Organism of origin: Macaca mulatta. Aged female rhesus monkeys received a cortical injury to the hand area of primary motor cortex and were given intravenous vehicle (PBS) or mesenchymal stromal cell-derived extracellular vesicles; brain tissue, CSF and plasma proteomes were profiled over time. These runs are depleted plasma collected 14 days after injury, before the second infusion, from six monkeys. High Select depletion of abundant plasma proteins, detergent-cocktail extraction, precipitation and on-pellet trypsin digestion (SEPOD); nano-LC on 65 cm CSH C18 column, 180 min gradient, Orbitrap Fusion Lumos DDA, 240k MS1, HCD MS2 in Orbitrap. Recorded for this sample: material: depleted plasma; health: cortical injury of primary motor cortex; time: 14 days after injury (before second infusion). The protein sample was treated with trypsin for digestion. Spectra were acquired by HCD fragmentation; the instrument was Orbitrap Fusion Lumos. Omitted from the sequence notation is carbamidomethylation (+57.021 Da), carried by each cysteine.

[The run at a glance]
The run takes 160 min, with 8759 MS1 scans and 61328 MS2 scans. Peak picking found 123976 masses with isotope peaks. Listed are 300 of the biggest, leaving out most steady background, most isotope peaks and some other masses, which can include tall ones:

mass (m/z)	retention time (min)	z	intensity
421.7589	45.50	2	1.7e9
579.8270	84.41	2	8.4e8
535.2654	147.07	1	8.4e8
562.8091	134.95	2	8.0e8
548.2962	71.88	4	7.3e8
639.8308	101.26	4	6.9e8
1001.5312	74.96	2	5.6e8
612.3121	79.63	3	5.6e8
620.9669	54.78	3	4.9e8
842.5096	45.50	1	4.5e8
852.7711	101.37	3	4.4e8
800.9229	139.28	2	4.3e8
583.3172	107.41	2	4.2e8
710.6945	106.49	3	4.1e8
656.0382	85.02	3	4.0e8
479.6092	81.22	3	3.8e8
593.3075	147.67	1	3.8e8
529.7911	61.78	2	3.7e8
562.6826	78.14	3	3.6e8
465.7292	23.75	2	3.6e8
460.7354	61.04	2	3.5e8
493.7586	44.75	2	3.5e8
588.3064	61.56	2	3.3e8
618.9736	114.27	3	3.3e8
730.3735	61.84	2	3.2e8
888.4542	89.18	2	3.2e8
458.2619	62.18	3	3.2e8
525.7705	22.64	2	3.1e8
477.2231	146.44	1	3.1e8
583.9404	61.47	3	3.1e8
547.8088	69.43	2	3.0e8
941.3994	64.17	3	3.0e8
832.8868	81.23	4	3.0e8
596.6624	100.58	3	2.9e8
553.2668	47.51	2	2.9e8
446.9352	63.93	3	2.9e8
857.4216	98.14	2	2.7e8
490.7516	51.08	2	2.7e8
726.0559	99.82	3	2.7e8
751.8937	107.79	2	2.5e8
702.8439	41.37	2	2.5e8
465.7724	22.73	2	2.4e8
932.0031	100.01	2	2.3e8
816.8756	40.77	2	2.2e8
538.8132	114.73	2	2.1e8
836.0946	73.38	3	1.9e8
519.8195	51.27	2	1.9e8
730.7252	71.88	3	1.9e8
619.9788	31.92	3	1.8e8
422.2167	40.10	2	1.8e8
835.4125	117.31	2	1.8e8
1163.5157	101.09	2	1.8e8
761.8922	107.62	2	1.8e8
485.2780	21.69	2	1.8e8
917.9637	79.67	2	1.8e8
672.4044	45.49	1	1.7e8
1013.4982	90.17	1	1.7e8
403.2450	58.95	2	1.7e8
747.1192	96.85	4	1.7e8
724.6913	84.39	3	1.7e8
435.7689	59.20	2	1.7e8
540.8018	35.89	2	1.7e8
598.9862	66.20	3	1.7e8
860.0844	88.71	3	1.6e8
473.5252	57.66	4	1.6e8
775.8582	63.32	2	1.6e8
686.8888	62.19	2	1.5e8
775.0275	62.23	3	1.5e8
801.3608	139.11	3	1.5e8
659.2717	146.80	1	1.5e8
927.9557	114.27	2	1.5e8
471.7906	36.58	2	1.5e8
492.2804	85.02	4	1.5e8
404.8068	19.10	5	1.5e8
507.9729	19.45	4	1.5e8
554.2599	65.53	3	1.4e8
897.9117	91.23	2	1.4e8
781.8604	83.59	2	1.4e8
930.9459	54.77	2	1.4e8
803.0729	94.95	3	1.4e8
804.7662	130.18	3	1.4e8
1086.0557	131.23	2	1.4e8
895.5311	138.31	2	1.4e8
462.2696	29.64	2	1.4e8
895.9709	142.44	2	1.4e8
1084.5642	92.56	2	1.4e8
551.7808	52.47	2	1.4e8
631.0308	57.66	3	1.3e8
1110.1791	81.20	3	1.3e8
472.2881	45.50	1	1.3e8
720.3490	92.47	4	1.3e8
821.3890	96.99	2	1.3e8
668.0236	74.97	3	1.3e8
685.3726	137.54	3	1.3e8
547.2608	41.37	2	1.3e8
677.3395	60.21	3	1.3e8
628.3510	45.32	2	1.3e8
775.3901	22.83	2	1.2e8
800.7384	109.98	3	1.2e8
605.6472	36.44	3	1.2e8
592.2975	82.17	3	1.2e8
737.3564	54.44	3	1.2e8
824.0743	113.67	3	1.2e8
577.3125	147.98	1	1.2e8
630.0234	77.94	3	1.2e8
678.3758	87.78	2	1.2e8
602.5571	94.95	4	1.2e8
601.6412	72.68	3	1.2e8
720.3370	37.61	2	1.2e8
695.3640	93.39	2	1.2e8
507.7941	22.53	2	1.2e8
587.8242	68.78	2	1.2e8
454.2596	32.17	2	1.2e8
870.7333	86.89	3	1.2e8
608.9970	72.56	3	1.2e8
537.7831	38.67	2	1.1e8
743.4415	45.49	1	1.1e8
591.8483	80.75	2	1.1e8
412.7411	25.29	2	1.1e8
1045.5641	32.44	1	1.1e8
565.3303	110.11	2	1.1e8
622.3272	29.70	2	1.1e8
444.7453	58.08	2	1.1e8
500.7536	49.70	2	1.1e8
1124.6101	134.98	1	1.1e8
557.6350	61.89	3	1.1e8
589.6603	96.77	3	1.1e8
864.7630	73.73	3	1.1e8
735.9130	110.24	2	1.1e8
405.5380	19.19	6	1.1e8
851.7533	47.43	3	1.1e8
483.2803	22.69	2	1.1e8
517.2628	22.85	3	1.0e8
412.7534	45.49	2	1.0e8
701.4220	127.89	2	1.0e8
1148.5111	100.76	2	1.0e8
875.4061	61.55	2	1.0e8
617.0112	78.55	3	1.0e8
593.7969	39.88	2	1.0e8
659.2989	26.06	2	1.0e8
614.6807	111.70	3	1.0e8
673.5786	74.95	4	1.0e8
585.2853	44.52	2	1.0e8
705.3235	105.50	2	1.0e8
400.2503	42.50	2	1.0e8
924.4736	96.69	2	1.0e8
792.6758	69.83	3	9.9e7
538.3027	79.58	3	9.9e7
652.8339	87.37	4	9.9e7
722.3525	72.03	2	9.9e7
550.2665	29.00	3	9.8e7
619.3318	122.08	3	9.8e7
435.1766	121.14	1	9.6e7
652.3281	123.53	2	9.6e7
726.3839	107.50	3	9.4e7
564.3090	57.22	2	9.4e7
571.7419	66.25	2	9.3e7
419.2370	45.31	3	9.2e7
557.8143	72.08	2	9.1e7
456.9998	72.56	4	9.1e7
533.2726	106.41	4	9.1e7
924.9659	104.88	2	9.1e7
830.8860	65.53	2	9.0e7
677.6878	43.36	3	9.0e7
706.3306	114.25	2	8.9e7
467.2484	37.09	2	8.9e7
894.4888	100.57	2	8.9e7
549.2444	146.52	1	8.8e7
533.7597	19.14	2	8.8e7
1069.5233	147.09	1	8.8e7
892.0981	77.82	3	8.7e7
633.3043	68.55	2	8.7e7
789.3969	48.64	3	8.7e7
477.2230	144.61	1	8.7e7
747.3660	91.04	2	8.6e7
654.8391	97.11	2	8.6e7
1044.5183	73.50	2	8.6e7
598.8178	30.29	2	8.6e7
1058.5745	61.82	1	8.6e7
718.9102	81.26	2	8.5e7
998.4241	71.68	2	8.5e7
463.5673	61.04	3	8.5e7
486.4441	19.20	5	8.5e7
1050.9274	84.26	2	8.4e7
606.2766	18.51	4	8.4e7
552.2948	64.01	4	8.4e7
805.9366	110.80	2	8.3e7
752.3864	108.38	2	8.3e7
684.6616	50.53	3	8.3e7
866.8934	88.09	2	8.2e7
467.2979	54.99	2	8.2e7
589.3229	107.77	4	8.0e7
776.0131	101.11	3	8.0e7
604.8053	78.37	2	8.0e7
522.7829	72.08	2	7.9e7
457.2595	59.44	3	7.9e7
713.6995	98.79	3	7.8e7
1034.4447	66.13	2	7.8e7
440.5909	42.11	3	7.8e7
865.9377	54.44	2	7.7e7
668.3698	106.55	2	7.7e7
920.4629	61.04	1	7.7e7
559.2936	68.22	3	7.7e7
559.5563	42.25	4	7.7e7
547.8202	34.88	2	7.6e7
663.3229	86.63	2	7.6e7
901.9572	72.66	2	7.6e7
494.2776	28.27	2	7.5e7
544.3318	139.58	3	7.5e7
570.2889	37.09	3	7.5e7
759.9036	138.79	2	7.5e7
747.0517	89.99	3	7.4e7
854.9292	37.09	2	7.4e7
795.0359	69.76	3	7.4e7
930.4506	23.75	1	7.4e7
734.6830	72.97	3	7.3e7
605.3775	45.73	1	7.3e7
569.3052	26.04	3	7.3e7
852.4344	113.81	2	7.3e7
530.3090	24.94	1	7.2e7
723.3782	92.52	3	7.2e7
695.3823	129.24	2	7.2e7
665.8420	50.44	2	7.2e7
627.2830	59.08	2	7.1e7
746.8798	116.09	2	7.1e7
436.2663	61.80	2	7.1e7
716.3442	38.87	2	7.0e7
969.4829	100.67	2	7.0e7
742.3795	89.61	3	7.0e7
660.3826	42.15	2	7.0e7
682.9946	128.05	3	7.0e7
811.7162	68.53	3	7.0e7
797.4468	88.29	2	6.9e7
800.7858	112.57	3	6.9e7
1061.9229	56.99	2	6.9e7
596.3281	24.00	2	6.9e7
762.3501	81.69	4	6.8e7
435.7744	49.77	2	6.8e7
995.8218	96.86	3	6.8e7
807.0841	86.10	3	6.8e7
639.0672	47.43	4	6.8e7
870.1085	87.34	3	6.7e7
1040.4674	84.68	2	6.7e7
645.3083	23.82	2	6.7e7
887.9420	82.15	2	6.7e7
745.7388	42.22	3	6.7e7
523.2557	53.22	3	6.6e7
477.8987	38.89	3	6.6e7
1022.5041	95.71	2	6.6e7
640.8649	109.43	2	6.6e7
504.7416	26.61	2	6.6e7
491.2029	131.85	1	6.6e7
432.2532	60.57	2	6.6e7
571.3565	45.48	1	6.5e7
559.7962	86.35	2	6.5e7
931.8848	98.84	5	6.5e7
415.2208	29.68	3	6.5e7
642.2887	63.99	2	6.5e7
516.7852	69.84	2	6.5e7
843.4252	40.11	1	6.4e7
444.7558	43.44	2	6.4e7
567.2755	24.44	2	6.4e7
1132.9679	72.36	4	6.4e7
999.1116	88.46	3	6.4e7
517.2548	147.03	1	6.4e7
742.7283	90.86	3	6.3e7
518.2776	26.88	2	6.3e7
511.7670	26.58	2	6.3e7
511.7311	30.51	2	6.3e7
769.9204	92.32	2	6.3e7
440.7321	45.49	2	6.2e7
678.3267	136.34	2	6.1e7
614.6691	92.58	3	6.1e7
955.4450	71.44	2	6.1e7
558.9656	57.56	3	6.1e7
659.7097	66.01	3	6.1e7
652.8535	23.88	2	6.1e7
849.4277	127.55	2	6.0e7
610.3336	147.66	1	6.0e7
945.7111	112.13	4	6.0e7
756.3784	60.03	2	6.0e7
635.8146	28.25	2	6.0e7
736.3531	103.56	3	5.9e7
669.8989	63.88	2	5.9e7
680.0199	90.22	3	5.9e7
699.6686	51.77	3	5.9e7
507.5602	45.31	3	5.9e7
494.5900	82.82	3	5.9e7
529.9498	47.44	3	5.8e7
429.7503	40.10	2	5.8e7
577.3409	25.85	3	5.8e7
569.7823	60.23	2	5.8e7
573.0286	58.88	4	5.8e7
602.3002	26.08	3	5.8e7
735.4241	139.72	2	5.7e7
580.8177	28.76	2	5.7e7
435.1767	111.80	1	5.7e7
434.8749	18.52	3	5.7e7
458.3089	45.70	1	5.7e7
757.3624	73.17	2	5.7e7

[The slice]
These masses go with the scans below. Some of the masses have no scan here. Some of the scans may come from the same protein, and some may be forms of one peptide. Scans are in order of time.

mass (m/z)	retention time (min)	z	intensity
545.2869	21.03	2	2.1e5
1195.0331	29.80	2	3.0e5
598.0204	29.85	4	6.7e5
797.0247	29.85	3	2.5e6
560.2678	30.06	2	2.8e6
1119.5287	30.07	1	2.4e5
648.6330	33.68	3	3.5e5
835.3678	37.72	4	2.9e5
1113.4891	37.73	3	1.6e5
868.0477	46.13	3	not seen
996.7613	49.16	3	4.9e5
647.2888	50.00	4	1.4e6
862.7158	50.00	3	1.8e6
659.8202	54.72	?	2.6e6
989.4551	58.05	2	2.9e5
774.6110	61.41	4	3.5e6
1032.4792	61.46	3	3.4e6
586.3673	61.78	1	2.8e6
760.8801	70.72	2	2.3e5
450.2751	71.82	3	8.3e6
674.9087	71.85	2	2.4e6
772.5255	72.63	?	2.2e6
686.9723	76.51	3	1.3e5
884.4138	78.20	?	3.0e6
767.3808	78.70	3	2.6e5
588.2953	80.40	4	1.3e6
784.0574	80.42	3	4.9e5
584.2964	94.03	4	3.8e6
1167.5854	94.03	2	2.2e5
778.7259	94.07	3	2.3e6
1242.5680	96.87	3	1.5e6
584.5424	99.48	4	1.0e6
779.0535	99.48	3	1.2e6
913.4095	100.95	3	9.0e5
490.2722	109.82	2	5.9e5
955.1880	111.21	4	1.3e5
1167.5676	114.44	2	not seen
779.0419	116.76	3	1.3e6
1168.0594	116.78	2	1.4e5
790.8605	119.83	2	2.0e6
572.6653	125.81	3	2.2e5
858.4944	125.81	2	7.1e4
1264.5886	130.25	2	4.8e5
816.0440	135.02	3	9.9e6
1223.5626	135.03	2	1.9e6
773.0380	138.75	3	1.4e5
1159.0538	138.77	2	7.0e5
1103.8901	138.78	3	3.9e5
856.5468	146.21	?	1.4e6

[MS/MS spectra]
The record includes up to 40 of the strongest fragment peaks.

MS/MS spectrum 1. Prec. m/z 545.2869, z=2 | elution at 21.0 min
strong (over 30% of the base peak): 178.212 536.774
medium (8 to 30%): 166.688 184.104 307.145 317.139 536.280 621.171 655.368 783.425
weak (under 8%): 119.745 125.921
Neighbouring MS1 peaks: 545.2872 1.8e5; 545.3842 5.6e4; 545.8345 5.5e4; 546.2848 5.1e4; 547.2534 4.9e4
Sequence: CRPKLQCK
Estimated confidence: fairly confident, 90%
Not ruled out: none close
Annotated peaks: 307.145 = y2+ | 317.139 = b2+ | 536.280 = p-H2O++ | 536.774 = p-NH3++ | 655.368 = b5+ | 783.425 = b6+

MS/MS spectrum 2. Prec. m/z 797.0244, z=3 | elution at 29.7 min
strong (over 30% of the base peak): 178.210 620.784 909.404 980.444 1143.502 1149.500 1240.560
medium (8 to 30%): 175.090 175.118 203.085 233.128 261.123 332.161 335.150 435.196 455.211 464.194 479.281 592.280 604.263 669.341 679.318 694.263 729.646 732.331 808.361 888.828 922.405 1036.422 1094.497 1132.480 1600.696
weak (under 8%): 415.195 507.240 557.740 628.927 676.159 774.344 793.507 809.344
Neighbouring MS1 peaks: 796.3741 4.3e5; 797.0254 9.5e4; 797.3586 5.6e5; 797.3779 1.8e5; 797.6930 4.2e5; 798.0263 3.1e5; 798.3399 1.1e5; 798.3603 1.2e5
Sequence: MATNQKDCSLPYATESKECR
Estimated confidence: confident, 99%
Not ruled out: none close
Annotated peaks: 175.090 = a2+ | 175.118 = y1+ | 203.085 = b2+ | 233.128 = internal PY-CO | 261.123 = internal PY | 332.161 = internal PYA | 335.150 = y2+ | 415.195 = internal ATNQ | 455.211 = y7++ | 464.194 = y3+ | 592.280 = y4+ | 620.784 = y10++ | 679.318 = y5+ | 732.331 = b13-NH3++ | 808.361 = y6+ | 909.404 = y7+ | 922.405 = y15++ | 980.444 = y8+ | 1036.422 = b9+ | 1132.480 = b10-NH3+ | 1143.502 = y9+ | 1149.500 = b10+ | 1240.560 = y10+ | 1600.696 = y13+

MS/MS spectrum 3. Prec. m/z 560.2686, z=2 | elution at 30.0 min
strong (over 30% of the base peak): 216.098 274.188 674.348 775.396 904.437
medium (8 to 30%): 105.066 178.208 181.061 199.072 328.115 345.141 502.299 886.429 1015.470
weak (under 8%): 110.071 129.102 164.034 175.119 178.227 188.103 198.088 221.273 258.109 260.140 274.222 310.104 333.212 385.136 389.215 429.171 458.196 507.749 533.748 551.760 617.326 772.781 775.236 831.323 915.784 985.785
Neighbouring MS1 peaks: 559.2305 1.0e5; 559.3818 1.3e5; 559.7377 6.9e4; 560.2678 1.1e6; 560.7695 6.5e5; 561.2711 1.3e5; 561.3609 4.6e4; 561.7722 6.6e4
Sequence: SQETGDLDVR
Estimated confidence: confident, 99%
Not ruled out: none close
Annotated peaks: 175.119 = y1+ | 188.103 = a2+ | 198.088 = b2-H2O+ | 199.072 = b2-NH3+ | 216.098 = b2+ | 258.109 = internal QE | 274.188 = y2+ | 328.115 = b3-NH3+ | 345.141 = b3+ | 389.215 = y3+ | 502.299 = y4+ | 507.749 = y9-H2O++ | 551.760 = p-NH3++ | 617.326 = y5+ | 674.348 = y6+ | 775.396 = y7+ | 886.429 = y8-H2O+ | 904.437 = y8+ | 1015.470 = y9-NH3+

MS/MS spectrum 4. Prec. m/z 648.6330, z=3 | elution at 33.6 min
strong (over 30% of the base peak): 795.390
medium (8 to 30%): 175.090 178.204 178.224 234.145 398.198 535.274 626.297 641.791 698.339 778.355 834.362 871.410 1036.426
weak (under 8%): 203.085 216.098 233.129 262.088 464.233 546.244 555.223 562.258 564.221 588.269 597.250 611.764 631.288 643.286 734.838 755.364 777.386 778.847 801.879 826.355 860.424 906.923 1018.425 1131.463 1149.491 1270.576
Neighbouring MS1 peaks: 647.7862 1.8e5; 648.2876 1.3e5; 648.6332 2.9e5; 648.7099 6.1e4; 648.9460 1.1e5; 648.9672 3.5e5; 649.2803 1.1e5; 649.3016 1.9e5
Relative to scan 2, the neutral mass is about 445.17 Da lighter. Shared peaks include scan 2's b2+, b9+ and b10+. Shifted by that mass: scan 2's y5+ to 234.145 (y2+ here), y7+ to 464.233 (y4+ here), y8+ to 535.274 (y5+ here), y9+ to 698.339 (y6+ here), y10+ to 795.390 (y7+ here).
Sequence: MATNQKDCSLPYATESK
Estimated confidence: confident, 99%
Not ruled out: none close
Annotated peaks: 175.090 = a2+ | 203.085 = b2+ | 216.098 = internal TN | 234.145 = y2+ | 398.198 = y7++ | 464.233 = y4+ | 535.274 = y5+ | 546.244 = b5+ | 698.339 = y6+ | 777.386 = y7-H2O+ | 778.355 = y7-NH3+ | 795.390 = y7+ | 871.410 = y15++ | 906.923 = y16++ | 1018.425 = b9-H2O+ | 1036.426 = b9+ | 1149.491 = b10+ | 1270.576 = y11+

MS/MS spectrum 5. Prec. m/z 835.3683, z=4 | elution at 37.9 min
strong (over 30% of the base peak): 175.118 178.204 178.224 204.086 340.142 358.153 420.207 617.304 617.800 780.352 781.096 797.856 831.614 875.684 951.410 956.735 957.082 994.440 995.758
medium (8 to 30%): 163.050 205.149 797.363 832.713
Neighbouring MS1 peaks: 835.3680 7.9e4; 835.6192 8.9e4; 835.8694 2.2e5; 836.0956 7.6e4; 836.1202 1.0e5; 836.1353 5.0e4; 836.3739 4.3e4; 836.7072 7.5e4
Sequence: GYHLNEEGTRCVDVDECAPPAEPCGRGHR
Estimated confidence: fairly confident, 90%
Not ruled out: none close
Annotated peaks: 175.118 = y1+ | 340.142 = b3-H2O+ | 358.153 = b3+ | 420.207 = y7++ | 617.304 = y11++ | 617.800 = y11++ isotope | 780.352 = y27++++ | 797.363 = y14++ | 832.713 = y22+++ | 951.410 = y8-NH3+ | 956.735 = y25+++ | 994.440 = y26+++

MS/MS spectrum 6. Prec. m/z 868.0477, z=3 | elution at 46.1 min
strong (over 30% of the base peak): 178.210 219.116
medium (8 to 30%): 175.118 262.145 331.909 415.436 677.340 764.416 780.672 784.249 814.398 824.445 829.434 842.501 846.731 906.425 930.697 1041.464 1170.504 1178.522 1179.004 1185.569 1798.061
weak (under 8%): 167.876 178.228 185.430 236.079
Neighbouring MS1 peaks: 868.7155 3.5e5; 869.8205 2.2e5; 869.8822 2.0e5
Sequence: M(+15.99)VQEQCCHSQLEELHCATGIR
Estimated confidence: fairly confident, 90%
Not ruled out: none close
Annotated peaks: 175.118 = y1+ | 219.116 = a2+ | 677.340 = y6+ | 814.398 = y7+ | 1178.522 = y19++ | 1185.569 = y10+

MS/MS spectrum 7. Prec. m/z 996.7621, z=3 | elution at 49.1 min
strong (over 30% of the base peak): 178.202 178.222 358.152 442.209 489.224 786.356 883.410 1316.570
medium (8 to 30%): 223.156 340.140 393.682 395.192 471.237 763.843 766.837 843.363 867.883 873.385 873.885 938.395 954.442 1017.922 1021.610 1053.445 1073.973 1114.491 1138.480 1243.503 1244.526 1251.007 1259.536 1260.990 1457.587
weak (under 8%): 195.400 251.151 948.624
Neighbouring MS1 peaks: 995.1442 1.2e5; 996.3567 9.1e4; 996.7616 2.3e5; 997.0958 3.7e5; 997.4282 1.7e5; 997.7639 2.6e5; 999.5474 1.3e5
Sequence: GYHLNEEGTRCVDVDECAPPAEPCGR
Estimated confidence: fairly confident, 90%
Not ruled out: none close
Annotated peaks: 223.156 = internal HL-CO | 251.151 = internal HL | 340.140 = b3-H2O+ | 358.152 = b3+ | 393.682 = y7++ | 395.192 = internal PPAE | 442.209 = y8++ | 471.237 = b4+ | 489.224 = y4+ | 786.356 = y7+ | 843.363 = b7+ | 873.385 = b15++ | 883.410 = y8+ | 954.442 = y9+ | 1017.922 = b17++ | 1053.445 = b18++ | 1114.491 = y10+ | 1243.503 = y11+ | 1251.007 = y22-NH3++ | 1259.536 = y22++

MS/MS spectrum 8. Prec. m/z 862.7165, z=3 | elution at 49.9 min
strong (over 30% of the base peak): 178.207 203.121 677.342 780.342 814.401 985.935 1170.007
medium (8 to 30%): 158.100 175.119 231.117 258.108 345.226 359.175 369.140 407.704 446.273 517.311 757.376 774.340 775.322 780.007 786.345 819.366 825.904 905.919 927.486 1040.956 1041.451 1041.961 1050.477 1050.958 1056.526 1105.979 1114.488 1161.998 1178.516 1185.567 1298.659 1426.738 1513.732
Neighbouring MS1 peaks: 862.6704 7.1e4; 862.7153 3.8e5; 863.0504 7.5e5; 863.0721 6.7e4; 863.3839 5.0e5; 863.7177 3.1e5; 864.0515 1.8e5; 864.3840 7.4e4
Relative to scan 6, the neutral mass is about 15.99 Da lighter. Recurring here: scan 6's y1+, y6+, y7+, y10+ and y19++.
Sequence: MVQEQCCHSQLEELHCATGIR
Estimated confidence: confident, 99%
Not ruled out: none close
Annotated peaks: 175.119 = y1+ | 203.121 = a2+ | 231.117 = b2+ | 258.108 = internal QE | 345.226 = y3+ | 359.175 = b3+ | 407.704 = y7++ | 446.273 = y4+ | 517.311 = y5+ | 677.342 = y6+ | 757.376 = y13++ | 814.401 = y7+ | 825.904 = y14++ | 905.919 = y15++ | 927.486 = y8+ | 985.935 = y16++ | 1040.956 = y17-H2O++ | 1041.451 = y17-NH3++ | 1041.961 = y17-NH3++ isotope | 1056.526 = y9+ | 1105.979 = y18-NH3++ | 1114.488 = y18++ | 1170.007 = y19-NH3++ | 1178.516 = y19++ | 1185.567 = y10+ | 1298.659 = y11+

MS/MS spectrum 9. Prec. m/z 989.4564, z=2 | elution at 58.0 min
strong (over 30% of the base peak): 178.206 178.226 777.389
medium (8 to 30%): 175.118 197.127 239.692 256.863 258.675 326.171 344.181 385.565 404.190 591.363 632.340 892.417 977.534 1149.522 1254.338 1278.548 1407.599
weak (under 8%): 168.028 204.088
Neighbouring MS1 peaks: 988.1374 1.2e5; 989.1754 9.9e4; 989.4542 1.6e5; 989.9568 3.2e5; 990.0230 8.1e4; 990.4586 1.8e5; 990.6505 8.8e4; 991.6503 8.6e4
Sequence: ITEVQEEQEDPYLNDR
Estimated confidence: confident, 99%
Not ruled out: none close
Annotated peaks: 175.118 = y1+ | 197.127 = b2-H2O+ | 326.171 = b3-H2O+ | 344.181 = b3+ | 404.190 = y3+ | 777.389 = y6+ | 892.417 = y7+ | 1149.522 = y9+ | 1278.548 = y10+ | 1407.599 = y11+

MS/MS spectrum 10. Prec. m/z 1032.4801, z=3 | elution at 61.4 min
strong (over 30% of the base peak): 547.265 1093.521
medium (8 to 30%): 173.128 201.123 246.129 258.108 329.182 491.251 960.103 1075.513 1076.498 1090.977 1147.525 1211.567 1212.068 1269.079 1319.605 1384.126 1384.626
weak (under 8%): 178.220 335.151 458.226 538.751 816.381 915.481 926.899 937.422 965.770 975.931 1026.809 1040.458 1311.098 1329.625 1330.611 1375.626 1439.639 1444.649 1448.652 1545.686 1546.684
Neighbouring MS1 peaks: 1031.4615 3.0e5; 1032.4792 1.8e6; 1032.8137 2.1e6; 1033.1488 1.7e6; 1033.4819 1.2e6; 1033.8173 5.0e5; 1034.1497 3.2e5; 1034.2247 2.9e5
Sequence: SLQETDKITEVQEEQEDPYLNDRCR
Estimated confidence: confident, 99%
Not ruled out: none close
Annotated peaks: 173.128 = a2+ | 201.123 = b2+ | 246.129 = y3++ | 258.108 = internal QE | 329.182 = b3+ | 335.151 = y2+ | 458.226 = b4+ | 491.251 = y3+ | 538.751 = y8-NH3++ | 547.265 = y8++ | 816.381 = y6-NH3+ | 915.481 = b8+ | 965.770 = y23+++ | 975.931 = y15++ | 1026.809 = p-NH3+++ | 1040.458 = y16++ | 1075.513 = y8-H2O+ | 1076.498 = y8-NH3+ | 1090.977 = y17++ | 1093.521 = y8+ | 1147.525 = y18++ | 1211.567 = y19++ | 1212.068 = y19++ isotope | 1269.079 = y20++ | 1311.098 = y21-NH3++ | 1319.605 = y21++ | 1375.626 = y22-NH3++ | 1384.126 = y22++ | 1384.626 = y22++ isotope | 1439.639 = y23-NH3++

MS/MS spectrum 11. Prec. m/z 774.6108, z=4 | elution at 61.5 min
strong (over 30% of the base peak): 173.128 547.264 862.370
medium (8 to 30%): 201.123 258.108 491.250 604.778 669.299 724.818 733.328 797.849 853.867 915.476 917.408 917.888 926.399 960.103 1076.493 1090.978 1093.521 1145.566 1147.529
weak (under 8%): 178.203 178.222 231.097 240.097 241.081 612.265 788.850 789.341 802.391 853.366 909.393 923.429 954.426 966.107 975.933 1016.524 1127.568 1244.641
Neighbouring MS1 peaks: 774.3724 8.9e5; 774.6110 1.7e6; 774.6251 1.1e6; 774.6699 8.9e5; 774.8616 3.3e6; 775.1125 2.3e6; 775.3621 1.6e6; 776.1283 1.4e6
Same neutral mass as scan 10, at another charge and at about the same time. The peaks in common include that scan's b2+, b8+, y3+, y8+, y8++, y15++, y17++ and y18++.
Sequence: SLQETDKITEVQEEQEDPYLNDRCR
Estimated confidence: confident, 99%
Not ruled out: none close
Annotated peaks: 173.128 = a2+ | 201.123 = b2+ | 231.097 = internal ET | 240.097 = internal QE-H2O | 258.108 = internal QE | 491.250 = y3+ | 547.264 = y8++ | 604.778 = y9++ | 669.299 = y10++ | 724.818 = y11-NH3++ | 733.328 = y11++ | 788.850 = y12-H2O++ | 789.341 = y12-NH3++ | 797.849 = y12++ | 802.391 = b7+ | 853.366 = y13-H2O++ | 853.867 = y13-H2O++ isotope | 862.370 = y13++ | 915.476 = b8+ | 917.888 = y14-NH3++ | 926.399 = y14++ | 975.933 = y15++ | 1016.524 = b9+ | 1076.493 = y8-NH3+ | 1090.978 = y17++ | 1093.521 = y8+ | 1145.566 = b10+ | 1147.529 = y18++ | 1244.641 = b11+

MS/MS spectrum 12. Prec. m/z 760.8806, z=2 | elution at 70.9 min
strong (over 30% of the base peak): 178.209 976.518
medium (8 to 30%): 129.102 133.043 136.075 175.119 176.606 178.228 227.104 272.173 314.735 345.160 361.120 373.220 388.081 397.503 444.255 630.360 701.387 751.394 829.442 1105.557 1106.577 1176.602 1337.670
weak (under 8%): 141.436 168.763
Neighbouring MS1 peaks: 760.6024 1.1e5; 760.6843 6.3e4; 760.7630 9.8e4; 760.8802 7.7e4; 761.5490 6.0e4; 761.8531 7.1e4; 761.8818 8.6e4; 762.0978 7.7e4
Sequence: ALCAEFQASVATPR
Estimated confidence: confident, 99%
Not ruled out: none close
Annotated peaks: 133.043 = imm C(cam) | 175.119 = y1+ | 272.173 = y2+ | 345.160 = b3+ | 361.120 = internal CAE | 373.220 = y3+ | 444.255 = y4+ | 630.360 = y6+ | 701.387 = y7+ | 829.442 = y8+ | 976.518 = y9+ | 1105.557 = y10+ | 1176.602 = y11+

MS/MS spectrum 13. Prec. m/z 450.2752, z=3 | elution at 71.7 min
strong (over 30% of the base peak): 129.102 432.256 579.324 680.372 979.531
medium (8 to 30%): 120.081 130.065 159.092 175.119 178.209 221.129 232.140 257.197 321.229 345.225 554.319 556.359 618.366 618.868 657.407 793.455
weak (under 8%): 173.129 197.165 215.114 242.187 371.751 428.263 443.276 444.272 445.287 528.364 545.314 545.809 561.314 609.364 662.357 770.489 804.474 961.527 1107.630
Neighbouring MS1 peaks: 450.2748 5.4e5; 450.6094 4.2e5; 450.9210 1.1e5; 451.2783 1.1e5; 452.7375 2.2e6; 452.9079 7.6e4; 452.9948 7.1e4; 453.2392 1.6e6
Sequence: IKKWLTFSLGR
Estimated confidence: confident, 99%
Not ruled out: none close
Annotated peaks: 120.081 = imm F | 159.092 = imm W | 175.119 = y1+ | 215.114 = y2-NH3+ | 232.140 = y2+ | 242.187 = b2+ | 257.197 = internal KK | 345.225 = y3+ | 428.263 = internal KWL | 432.256 = y4+ | 443.276 = internal KKW | 444.272 = p-H2O+++ | 528.364 = a4+ | 545.314 = y9-H2O++ | 545.809 = y9-NH3++ | 554.319 = y9++ | 556.359 = b4+ | 561.314 = y5-H2O+ | 579.324 = y5+ | 609.364 = y10-H2O++ | 618.366 = y10++ | 618.868 = y10++ isotope | 662.357 = y6-H2O+ | 680.372 = y6+ | 770.489 = b6+ | 793.455 = y7+ | 961.527 = y8-H2O+ | 979.531 = y8+ | 1107.630 = y9+

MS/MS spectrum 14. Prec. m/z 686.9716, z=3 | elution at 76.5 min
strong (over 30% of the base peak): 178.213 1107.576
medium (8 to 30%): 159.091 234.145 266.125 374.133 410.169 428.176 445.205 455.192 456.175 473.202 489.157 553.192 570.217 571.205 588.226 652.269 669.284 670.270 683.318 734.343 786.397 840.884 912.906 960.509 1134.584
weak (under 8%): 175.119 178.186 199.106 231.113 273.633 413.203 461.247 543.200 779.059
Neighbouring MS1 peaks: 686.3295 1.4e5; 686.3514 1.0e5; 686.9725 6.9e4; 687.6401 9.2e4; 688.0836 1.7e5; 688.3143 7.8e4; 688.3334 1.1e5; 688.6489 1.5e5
Sequence: unassigned

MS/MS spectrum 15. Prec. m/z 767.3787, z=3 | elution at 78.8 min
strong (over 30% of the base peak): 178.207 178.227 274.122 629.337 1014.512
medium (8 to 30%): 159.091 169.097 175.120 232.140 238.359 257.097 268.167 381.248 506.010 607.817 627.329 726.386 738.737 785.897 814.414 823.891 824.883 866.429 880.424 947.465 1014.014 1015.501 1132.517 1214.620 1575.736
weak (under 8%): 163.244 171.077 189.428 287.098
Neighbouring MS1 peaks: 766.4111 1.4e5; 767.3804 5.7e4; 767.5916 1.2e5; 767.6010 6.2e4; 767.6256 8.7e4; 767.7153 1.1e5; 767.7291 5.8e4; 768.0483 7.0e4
Sequence: ICPAVIACNSPGINGFPGKDGR
Estimated confidence: fairly confident, 90%
Not ruled out: none close
Annotated peaks: 175.120 = y1+ | 232.140 = y2+ | 268.167 = internal PAV | 274.122 = b2+ | 381.248 = internal PAVI | 607.817 = y12++ | 629.337 = y6+ | 823.891 = y16++ | 880.424 = y17++ | 947.465 = y9+ | 1014.014 = y20++ | 1014.512 = y20++ isotope | 1214.620 = y12+ | 1575.736 = y15+

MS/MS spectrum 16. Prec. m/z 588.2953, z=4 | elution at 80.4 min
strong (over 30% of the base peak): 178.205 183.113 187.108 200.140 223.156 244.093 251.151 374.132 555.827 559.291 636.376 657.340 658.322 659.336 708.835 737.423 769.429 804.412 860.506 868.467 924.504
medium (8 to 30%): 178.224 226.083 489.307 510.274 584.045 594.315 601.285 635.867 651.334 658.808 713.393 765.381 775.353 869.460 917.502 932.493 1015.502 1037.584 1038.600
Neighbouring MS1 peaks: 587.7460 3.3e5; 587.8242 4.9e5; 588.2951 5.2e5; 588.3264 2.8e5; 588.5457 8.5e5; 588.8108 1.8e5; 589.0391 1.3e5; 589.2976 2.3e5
Sequence: QVGNKFFLTNGEM(+15.99)MTFDKVK
Estimated confidence: fairly confident, 85%
Not ruled out: none close
Annotated peaks: 200.140 = a2+ | 489.307 = y4+ | 510.274 = b5-NH3+ | 584.045 = p-NH3++++ | 601.285 = y10++ | 636.376 = y5+ | 651.334 = y16+++ | 657.340 = b6-NH3+ | 659.336 = b12-H2O++ | 708.835 = y12++ | 737.423 = y6+ | 765.381 = y13++ | 804.412 = b7-NH3+ | 868.467 = y7+ | 917.502 = b8-NH3+ | 1015.502 = y8+

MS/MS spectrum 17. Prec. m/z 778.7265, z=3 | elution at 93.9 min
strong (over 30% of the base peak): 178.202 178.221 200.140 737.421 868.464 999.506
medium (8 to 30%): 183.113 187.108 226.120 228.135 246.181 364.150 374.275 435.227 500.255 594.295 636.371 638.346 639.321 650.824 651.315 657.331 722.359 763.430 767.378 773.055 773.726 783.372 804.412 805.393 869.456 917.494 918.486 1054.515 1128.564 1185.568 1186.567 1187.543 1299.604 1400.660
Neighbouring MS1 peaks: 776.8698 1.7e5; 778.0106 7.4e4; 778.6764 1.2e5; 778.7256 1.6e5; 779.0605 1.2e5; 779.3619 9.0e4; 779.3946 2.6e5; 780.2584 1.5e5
Relative to scan 16, this peptide measures about 15.99 Da lighter. The peaks in common include that scan's y5+, y6+ and y7+. Shifted by that mass: that scan's y8+ to 999.506.
Sequence: QVGNKFFLTNGEMMTFDKVK
Estimated confidence: confident, 99%
Not ruled out: none close
Annotated peaks: 200.140 = a2+ | 228.135 = b2+ | 246.181 = y2+ | 364.150 = internal TFD | 374.275 = y3+ | 500.255 = y8++ | 636.371 = y5+ | 657.331 = b6-NH3+ | 737.421 = y6+ | 773.055 = p-NH3+++ | 804.412 = b7-NH3+ | 868.464 = y7+ | 917.494 = b8-NH3+ | 999.506 = y8+ | 1128.564 = y9+ | 1185.568 = y10+ | 1186.567 = y10+ isotope | 1299.604 = y11+ | 1400.660 = y12+

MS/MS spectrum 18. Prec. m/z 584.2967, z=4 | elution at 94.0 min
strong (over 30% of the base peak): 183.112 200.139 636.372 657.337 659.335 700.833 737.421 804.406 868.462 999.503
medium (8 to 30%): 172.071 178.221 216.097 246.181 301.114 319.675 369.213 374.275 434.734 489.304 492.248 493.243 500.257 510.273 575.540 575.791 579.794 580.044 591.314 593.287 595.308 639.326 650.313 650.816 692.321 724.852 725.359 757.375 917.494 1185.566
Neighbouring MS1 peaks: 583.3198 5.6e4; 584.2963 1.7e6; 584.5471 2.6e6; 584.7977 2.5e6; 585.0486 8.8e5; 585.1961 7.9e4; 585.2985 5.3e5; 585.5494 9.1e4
The same neutral mass as scan 17, in a different charge state and at about the same time. Shared peaks include that scan's y2+, y3+, y5+, y6+, y7+, y8+, y8++ and y10+.
Sequence: QVGNKFFLTNGEMMTFDKVK
Estimated confidence: confident, 99%
Not ruled out: none close
Annotated peaks: 172.071 = internal GN | 200.139 = a2+ | 216.097 = internal TN | 246.181 = y2+ | 301.114 = internal NGE | 369.213 = y6++ | 374.275 = y3+ | 434.734 = y7++ | 489.304 = y4+ | 492.248 = internal TFDK | 500.257 = y8++ | 510.273 = b5-NH3+ | 579.794 = p-H2O++++ | 580.044 = p-NH3++++ | 593.287 = y10++ | 595.308 = b11-NH3++ | 636.372 = y5+ | 650.313 = y11++ | 650.816 = y11++ isotope | 657.337 = b6-NH3+ | 659.335 = b12-H2O++ | 692.321 = y12-NH3++ | 700.833 = y12++ | 724.852 = b13-H2O++ | 725.359 = b13-H2O++ isotope | 737.421 = y6+ | 757.375 = y13++ | 804.406 = b7-NH3+ | 868.462 = y7+ | 917.494 = b8-NH3+ | 999.503 = y8+ | 1185.566 = y10+

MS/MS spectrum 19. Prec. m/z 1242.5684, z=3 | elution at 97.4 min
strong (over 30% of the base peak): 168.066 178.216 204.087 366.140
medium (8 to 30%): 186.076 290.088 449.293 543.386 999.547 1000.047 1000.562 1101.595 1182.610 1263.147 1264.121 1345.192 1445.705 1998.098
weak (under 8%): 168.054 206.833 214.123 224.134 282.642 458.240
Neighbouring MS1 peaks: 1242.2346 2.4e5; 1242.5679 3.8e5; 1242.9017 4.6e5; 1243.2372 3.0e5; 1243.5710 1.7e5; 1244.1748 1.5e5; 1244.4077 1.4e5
Sequence: unknown

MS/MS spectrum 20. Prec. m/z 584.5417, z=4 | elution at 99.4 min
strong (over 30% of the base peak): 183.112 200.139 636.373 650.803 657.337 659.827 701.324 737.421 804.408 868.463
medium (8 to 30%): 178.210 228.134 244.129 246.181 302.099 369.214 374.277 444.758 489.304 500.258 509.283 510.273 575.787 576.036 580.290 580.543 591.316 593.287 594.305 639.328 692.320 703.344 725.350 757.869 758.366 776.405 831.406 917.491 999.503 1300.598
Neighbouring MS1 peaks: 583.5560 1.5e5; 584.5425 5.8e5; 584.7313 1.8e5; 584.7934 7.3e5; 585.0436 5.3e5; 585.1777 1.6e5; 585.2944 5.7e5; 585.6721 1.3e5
Relative to scan 18, this peptide measures about 0.98 Da heavier. Recurring here: scan 18's y4+, y5+, y6+, y6++, y7+, y8+, y8++ and y10++. Shifted by that mass, divided by the ion's charge: that scan's y11++ to 650.803, y12++ to 701.324, y13++ to 757.869.
Sequence: QVGNKFFLTN(+0.98)GEMMTFDKVK
Estimated confidence: confident, 99%
Not ruled out: none close
Annotated peaks: 200.139 = a2+ | 228.134 = b2+ | 244.129 = internal DK | 246.181 = y2+ | 302.099 = internal N(+0.98)GE | 369.214 = y6++ | 374.277 = y3+ | 489.304 = y4+ | 500.258 = y8++ | 509.283 = b5-H2O+ | 510.273 = b5-NH3+ | 580.290 = p-NH3++++ | 580.543 = p-NH3++++ isotope | 593.287 = y10++ | 636.373 = y5+ | 650.803 = y11++ | 657.337 = b6-NH3+ | 659.827 = b12-H2O++ | 692.320 = y12-H2O++ | 701.324 = y12++ | 703.344 = y18+++ | 725.350 = b13-H2O++ | 737.421 = y6+ | 757.869 = y13++ | 758.366 = y13++ isotope | 804.408 = b7-NH3+ | 831.406 = y14++ | 868.463 = y7+ | 917.491 = b8-NH3+ | 999.503 = y8+ | 1300.598 = y11+

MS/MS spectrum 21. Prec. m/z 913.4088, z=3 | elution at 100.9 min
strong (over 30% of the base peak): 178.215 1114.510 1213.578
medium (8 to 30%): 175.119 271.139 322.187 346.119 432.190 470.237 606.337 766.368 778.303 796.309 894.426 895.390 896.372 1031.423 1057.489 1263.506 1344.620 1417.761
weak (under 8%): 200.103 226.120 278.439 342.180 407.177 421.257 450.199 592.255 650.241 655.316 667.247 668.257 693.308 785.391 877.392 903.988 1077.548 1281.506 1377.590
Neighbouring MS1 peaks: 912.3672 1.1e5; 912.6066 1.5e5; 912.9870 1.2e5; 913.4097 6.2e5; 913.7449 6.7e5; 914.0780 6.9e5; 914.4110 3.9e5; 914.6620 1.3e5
Sequence: AAQAQGQSCEYSLMVGYQCGQVFR
Estimated confidence: confident, 99%
Not ruled out: none close
Annotated peaks: 175.119 = y1+ | 200.103 = internal AQ | 271.139 = b3+ | 322.187 = y2+ | 342.180 = b4+ | 346.119 = internal QCG | 421.257 = y3+ | 470.237 = b5+ | 606.337 = y5+ | 655.316 = b7+ | 766.368 = y6+ | 877.392 = y7-NH3+ | 894.426 = y7+ | 1031.423 = b10+ | 1057.489 = y8+ | 1114.510 = y9+ | 1213.578 = y10+ | 1263.506 = b12-H2O+ | 1281.506 = b12+ | 1344.620 = y11+

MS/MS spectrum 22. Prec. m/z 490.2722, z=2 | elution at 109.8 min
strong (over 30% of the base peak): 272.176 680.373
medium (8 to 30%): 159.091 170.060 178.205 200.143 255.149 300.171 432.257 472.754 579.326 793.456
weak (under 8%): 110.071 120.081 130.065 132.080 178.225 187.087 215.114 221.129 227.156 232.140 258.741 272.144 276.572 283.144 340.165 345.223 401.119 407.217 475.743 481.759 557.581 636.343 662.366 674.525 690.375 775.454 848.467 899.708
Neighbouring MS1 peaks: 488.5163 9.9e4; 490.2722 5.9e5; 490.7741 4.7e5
Against scan 13, the neutral mass is about 369.27 Da lighter. Recurring here: that scan's y2+, y3+, y4+, y5+, y6+ and y7+.
Sequence: WLTFSLGR
Estimated confidence: confident, 99%
Not ruled out: none close
Annotated peaks: 120.081 = imm F | 159.091 = imm W | 215.114 = y2-NH3+ | 232.140 = y2+ | 272.176 = a2+ | 300.171 = b2+ | 345.223 = y3+ | 432.257 = y4+ | 481.759 = p-NH3++ | 579.326 = y5+ | 662.366 = y6-H2O+ | 680.373 = y6+ | 775.454 = y7-H2O+ | 793.456 = y7+

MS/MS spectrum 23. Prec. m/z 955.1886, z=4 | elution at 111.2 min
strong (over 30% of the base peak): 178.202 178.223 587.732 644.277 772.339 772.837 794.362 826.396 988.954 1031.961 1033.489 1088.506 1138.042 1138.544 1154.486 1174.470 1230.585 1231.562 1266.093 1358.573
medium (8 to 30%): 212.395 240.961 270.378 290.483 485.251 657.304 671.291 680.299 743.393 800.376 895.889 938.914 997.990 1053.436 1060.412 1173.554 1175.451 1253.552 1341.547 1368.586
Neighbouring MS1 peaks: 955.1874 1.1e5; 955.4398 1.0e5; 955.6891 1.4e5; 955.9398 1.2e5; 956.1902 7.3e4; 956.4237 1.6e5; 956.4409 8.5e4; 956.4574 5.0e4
Sequence: GMVHDENYNNLANAVISVSGINHDVTSGDHGDYFR
Estimated confidence: fairly confident, 90%
Not ruled out: none close
Annotated peaks: 485.251 = y3+ | 587.732 = b10++ | 644.277 = b11++ | 657.304 = y5+ | 671.291 = b12-NH3++ | 772.339 = b14++ | 772.837 = b14++ isotope | 794.362 = y6+ | 938.914 = y17++ | 1031.961 = y19++ | 1053.436 = y9+ | 1060.412 = b9+ | 1088.506 = y20++ | 1138.042 = y21++ | 1138.544 = y21++ isotope | 1154.486 = y10+ | 1173.554 = y22++ | 1174.470 = b10+ | 1230.585 = y23++ | 1253.552 = y11+ | 1266.093 = y24++ | 1341.547 = b12-NH3+ | 1358.573 = b12+ | 1368.586 = y12+

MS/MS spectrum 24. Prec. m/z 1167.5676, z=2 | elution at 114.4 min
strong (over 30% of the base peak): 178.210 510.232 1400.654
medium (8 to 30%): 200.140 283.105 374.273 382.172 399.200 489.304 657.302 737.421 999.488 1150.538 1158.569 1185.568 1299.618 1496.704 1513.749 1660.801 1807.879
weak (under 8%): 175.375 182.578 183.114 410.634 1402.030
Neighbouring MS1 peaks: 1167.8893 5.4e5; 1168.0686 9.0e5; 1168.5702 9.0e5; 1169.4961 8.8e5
Sequence: QVGNQFFLTNGEMMTFDKVK
Estimated confidence: confident, 99%
Not ruled out: none close
Annotated peaks: 200.140 = a2+ | 374.273 = y3+ | 382.172 = b4-NH3+ | 399.200 = b4+ | 489.304 = y4+ | 510.232 = b5-NH3+ | 657.302 = b6-NH3+ | 737.421 = y6+ | 999.488 = y8+ | 1158.569 = p-H2O++ | 1185.568 = y10+ | 1299.618 = y11+ | 1400.654 = y12+ | 1496.704 = y13-NH3+ | 1513.749 = y13+ | 1660.801 = y14+ | 1807.879 = y15+

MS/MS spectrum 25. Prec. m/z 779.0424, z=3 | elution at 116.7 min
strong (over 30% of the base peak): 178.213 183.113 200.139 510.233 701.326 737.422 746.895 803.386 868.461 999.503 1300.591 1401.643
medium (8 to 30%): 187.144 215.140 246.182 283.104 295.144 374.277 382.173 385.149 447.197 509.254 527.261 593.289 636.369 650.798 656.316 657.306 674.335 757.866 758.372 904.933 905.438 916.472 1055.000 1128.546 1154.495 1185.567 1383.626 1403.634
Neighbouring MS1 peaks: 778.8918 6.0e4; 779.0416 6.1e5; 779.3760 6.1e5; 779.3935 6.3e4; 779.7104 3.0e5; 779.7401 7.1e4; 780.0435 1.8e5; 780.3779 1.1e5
Relative to scan 24, this peptide measures about 0.98 Da heavier. Shared peaks include that scan's y3+, y6+, y8+ and y10+. Moved by the same mass: that scan's y11+ to 1300.591, y12+ to 1401.643.
Sequence: QVGNQFFLTN(+0.98)GEMMTFDKVK
Estimated confidence: confident, 99%
Not ruled out: none close
Annotated peaks: 187.144 = internal LT-CO | 200.139 = a2+ | 215.140 = internal LT | 246.182 = y2+ | 295.144 = internal FF | 374.277 = y3+ | 382.173 = b4-NH3+ | 447.197 = internal GNQF | 509.254 = b5-H2O+ | 510.233 = b5-NH3+ | 527.261 = b5+ | 593.289 = y10++ | 636.369 = y5+ | 650.798 = y11++ | 656.316 = b6-H2O+ | 657.306 = b6-NH3+ | 674.335 = b6+ | 701.326 = y12++ | 737.422 = y6+ | 757.866 = y13++ | 758.372 = y13++ isotope | 803.386 = b7-H2O+ | 868.461 = y7+ | 904.933 = y15++ | 905.438 = y15++ isotope | 916.472 = b8-H2O+ | 999.503 = y8+ | 1128.546 = y9+ | 1185.567 = y10+ | 1300.591 = y11+ | 1383.626 = y12-H2O+ | 1401.643 = y12+

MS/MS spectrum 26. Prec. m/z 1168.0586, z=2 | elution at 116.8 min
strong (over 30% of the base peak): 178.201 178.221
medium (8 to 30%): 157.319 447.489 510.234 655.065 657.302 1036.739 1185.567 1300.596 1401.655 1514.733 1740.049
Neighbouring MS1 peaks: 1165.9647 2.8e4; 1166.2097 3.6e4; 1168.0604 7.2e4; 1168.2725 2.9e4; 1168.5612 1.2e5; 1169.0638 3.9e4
Same neutral mass as scan 25, in a different charge state and at about the same time. The peaks in common include scan 25's y10+, y11+ and y12+.
Sequence: QVGNQFFLTN(+0.98)GEMMTFDKVK
Estimated confidence: tentative, 60%
Not ruled out: none close
Annotated peaks: 510.234 = b5-NH3+ | 657.302 = b6-NH3+ | 1185.567 = y10+ | 1300.596 = y11+ | 1401.655 = y12+ | 1514.733 = y13+

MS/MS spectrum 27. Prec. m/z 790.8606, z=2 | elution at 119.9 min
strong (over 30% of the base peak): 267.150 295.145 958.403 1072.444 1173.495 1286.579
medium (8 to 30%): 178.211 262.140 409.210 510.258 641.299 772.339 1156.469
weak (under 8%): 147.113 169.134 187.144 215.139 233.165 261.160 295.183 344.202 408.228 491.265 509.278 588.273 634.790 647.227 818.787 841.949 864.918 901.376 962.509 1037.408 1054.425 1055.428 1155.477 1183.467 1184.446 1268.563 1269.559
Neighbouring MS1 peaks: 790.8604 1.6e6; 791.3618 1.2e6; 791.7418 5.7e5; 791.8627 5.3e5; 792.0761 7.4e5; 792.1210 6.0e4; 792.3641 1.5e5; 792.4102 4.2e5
Sequence: FFLTNGEMMTFDK
Estimated confidence: confident, 99%
Not ruled out: none close
Annotated peaks: 147.113 = y1+ | 187.144 = internal LT-CO | 215.139 = internal LT | 233.165 = internal FL-CO | 261.160 = internal FL | 262.140 = y2+ | 267.150 = a2+ | 295.145 = b2+ | 408.228 = b3+ | 409.210 = y3+ | 491.265 = b4-H2O+ | 509.278 = b4+ | 510.258 = y4+ | 634.790 = y11-H2O++ | 641.299 = y5+ | 772.339 = y6+ | 901.376 = y7+ | 958.403 = y8+ | 1055.428 = y9-NH3+ | 1072.444 = y9+ | 1155.477 = b10-NH3+ | 1156.469 = y10-NH3+ | 1173.495 = y10+ | 1268.563 = y11-H2O+ | 1269.559 = y11-NH3+ | 1286.579 = y11+

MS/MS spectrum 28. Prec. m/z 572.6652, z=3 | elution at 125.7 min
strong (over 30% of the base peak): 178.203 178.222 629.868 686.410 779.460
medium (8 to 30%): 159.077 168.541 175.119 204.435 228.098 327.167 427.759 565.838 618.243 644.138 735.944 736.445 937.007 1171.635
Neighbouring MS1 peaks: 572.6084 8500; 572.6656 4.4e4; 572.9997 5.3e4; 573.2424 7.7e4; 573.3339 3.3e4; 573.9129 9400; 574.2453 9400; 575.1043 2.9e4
Sequence: SASVLQYLRVPLVDR
Estimated confidence: confident, 99%
Not ruled out: none close
Annotated peaks: 159.077 = b2+ | 175.119 = y1+ | 228.098 = b3-H2O+ | 327.167 = b4-H2O+ | 427.759 = y7++ | 565.838 = y9++ | 629.868 = y10++ | 686.410 = y11++ | 735.944 = y12++ | 736.445 = y12++ isotope | 779.460 = y13++

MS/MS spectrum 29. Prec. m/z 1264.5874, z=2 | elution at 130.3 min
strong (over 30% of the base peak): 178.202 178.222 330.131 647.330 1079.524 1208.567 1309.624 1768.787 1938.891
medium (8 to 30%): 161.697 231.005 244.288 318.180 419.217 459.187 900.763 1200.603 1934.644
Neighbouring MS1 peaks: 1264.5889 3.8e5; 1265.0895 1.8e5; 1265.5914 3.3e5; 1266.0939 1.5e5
Sequence: EEAFLGITDENTEGEFVDLTGNK
Estimated confidence: fairly confident, 90%
Not ruled out: none close
Annotated peaks: 318.180 = y3+ | 330.131 = b3+ | 419.217 = y4+ | 459.187 = b4-H2O+ | 647.330 = y6+ | 1079.524 = y10+ | 1208.567 = y11+ | 1309.624 = y12+ | 1768.787 = y16+ | 1938.891 = y18+

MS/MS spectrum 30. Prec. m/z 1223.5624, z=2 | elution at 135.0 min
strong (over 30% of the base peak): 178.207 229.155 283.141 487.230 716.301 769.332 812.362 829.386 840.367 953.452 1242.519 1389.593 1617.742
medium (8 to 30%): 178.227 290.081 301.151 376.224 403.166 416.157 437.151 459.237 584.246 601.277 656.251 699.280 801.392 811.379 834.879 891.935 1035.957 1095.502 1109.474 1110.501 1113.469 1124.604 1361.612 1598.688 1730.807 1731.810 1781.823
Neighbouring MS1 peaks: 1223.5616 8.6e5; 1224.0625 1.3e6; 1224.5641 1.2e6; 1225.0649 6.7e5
Sequence: N(+0.98)GKWNDIPCSSSHLALCEFPI
Estimated confidence: fairly confident, 90%
Not ruled out: none close
Annotated peaks: 229.155 = y2+ | 283.141 = b3-H2O+ | 290.081 = internal CE | 301.151 = b3+ | 376.224 = y3+ | 403.166 = internal LCE | 416.157 = internal WND | 437.151 = internal CEF | 459.237 = a4+ | 487.230 = b4+ | 584.246 = b5-NH3+ | 601.277 = b5+ | 656.251 = internal PCSSSH | 699.280 = b6-NH3+ | 716.301 = b6+ | 801.392 = a7+ | 811.379 = b7-H2O+ | 812.362 = b7-NH3+ | 829.386 = b7+ | 834.879 = b15++ | 1035.957 = b18++ | 1242.519 = b11-H2O+ | 1617.742 = y14+ | 1781.823 = b16+

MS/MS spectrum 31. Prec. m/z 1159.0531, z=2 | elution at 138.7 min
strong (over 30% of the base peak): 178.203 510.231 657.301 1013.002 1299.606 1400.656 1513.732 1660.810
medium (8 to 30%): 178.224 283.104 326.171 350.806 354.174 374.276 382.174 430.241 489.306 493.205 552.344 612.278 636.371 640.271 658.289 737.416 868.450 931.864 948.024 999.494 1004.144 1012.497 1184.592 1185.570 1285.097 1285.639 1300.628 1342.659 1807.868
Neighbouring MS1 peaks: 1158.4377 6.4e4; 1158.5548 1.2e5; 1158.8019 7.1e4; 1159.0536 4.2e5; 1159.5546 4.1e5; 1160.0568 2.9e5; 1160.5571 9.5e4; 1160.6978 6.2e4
Relative to scan 24, the neutral mass is about 17.03 Da lighter. The peaks in common include scan 24's y6+, y8+, y10+, y11+, y12+, y13+, y14+ and y15+. Moved by the same mass: scan 24's b4+ to 382.174.
Sequence: (-17.03)-QVGNQFFLTNGEMMTFDKVK
Estimated confidence: confident, 99%
Not ruled out: none close
Annotated peaks: 354.174 = a4+ | 374.276 = y3+ | 382.174 = b4+ | 489.306 = y4+ | 493.205 = b5-NH3+ | 510.231 = b5+ | 636.371 = y5+ | 640.271 = b6-NH3+ | 657.301 = b6+ | 737.416 = y6+ | 868.450 = y7+ | 999.494 = y8+ | 1185.570 = y10+ | 1299.606 = y11+ | 1400.656 = y12+ | 1513.732 = y13+ | 1660.810 = y14+ | 1807.868 = y15+

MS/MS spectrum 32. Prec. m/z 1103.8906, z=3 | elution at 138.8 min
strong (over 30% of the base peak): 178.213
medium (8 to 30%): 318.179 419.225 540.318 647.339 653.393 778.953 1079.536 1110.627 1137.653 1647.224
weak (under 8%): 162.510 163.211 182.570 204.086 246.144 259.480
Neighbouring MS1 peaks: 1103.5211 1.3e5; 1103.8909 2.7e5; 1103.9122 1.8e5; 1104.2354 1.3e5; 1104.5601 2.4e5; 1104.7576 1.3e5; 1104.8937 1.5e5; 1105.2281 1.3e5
Sequence: AIQNLIKEEAFLGITDENTEGEFVDLTGNK via the M+1 peak
Estimated confidence: tentative, 60%
Not ruled out: none close
Annotated peaks: 318.179 = y3+ | 419.225 = y4+ | 540.318 = b5+ | 647.339 = y6+ | 653.393 = b6+ | 1079.536 = y10+ | 1110.627 = b10+

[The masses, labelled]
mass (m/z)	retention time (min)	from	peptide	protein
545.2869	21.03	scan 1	CRPKLQCK	FBLN1
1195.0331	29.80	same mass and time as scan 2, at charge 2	MATNQKDCSLPYATESKECR	FBLN1
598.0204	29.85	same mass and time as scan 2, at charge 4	MATNQKDCSLPYATESKECR	FBLN1
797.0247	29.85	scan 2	MATNQKDCSLPYATESKECR	FBLN1
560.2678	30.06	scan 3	SQETGDLDVR	FBLN1
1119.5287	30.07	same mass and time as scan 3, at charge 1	SQETGDLDVR	FBLN1
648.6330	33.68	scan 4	MATNQKDCSLPYATESK	FBLN1
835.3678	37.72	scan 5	GYHLNEEGTRCVDVDECAPPAEPCGRGHR	FBLN1
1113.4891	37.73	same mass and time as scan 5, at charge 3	GYHLNEEGTRCVDVDECAPPAEPCGRGHR	FBLN1
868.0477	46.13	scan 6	M(+15.99)VQEQCCHSQLEELHCATGIR	FBLN1
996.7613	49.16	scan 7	GYHLNEEGTRCVDVDECAPPAEPCGR	FBLN1
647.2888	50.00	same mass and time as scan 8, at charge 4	MVQEQCCHSQLEELHCATGIR	FBLN1
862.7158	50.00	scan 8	MVQEQCCHSQLEELHCATGIR	FBLN1
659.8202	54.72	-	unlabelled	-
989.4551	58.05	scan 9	ITEVQEEQEDPYLNDR	FBLN1
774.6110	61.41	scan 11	SLQETDKITEVQEEQEDPYLNDRCR	FBLN1
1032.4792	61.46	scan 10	SLQETDKITEVQEEQEDPYLNDRCR	FBLN1
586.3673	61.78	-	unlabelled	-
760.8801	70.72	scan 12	ALCAEFQASVATPR	MBL2
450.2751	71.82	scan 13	IKKWLTFSLGR	MBL2
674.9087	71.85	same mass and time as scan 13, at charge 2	IKKWLTFSLGR	MBL2
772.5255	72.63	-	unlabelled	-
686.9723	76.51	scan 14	unlabelled	-
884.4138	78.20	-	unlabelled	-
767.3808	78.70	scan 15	ICPAVIACNSPGINGFPGKDGR	MBL2
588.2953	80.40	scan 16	QVGNKFFLTNGEM(+15.99)MTFDKVK	MBL2
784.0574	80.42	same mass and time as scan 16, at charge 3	QVGNKFFLTNGEM(+15.99)MTFDKVK	MBL2
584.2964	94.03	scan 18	QVGNKFFLTNGEMMTFDKVK	MBL2
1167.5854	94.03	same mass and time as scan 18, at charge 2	QVGNKFFLTNGEMMTFDKVK	MBL2
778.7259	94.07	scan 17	QVGNKFFLTNGEMMTFDKVK	MBL2
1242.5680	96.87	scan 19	unlabelled	-
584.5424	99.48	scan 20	QVGNKFFLTN(+0.98)GEMMTFDKVK	MBL2
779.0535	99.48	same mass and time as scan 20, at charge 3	QVGNKFFLTN(+0.98)GEMMTFDKVK	MBL2
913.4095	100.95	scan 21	AAQAQGQSCEYSLMVGYQCGQVFR	FBLN1
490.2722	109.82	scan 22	WLTFSLGR	MBL2
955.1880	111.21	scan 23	GMVHDENYNNLANAVISVSGINHDVTSGDHGDYFR	CPN1
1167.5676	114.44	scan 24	QVGNQFFLTNGEMMTFDKVK	a variant or close relative of MBL2
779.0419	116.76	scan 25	QVGNQFFLTN(+0.98)GEMMTFDKVK	a variant or close relative of MBL2
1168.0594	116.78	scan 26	QVGNQFFLTN(+0.98)GEMMTFDKVK (uncertain)	a variant or close relative of MBL2, if the peptide is right
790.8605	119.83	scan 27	FFLTNGEMMTFDK	MBL2
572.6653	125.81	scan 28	SASVLQYLRVPLVDR	Coagulation factor IX (F7G6J5)
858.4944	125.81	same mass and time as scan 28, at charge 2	SASVLQYLRVPLVDR	Coagulation factor IX (F7G6J5)
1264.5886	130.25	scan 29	EEAFLGITDENTEGEFVDLTGNK	MBL2
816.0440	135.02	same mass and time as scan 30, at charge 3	N(+0.98)GKWNDIPCSSSHLALCEFPI	MBL2
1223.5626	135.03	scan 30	N(+0.98)GKWNDIPCSSSHLALCEFPI	MBL2
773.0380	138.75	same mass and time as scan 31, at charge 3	(-17.03)-QVGNQFFLTNGEMMTFDKVK	a variant or close relative of MBL2
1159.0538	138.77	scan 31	(-17.03)-QVGNQFFLTNGEMMTFDKVK	a variant or close relative of MBL2
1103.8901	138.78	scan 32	AIQNLIKEEAFLGITDENTEGEFVDLTGNK via the M+1 peak (uncertain)	MBL2, if the peptide is right
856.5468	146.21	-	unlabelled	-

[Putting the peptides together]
- Scans 1, 2, 3, 4, 5, 6, 7, 8, 9, 10, 11 and 21: 10 peptides of Fibulin-1 (FBLN1, F6PLV7). These scans cover residues 43-83, 118-141, 147-181, 288-295 and 344-372 of its 703 residues.
- Scans 12, 13, 15, 16, 17, 18, 20, 22, 24, 25, 27, 29, 30 and 31: 9 peptides of Mannose-binding protein C (MBL2, A0A1D5R122) or of its close relatives. Scans 26 and 32 may belong here too.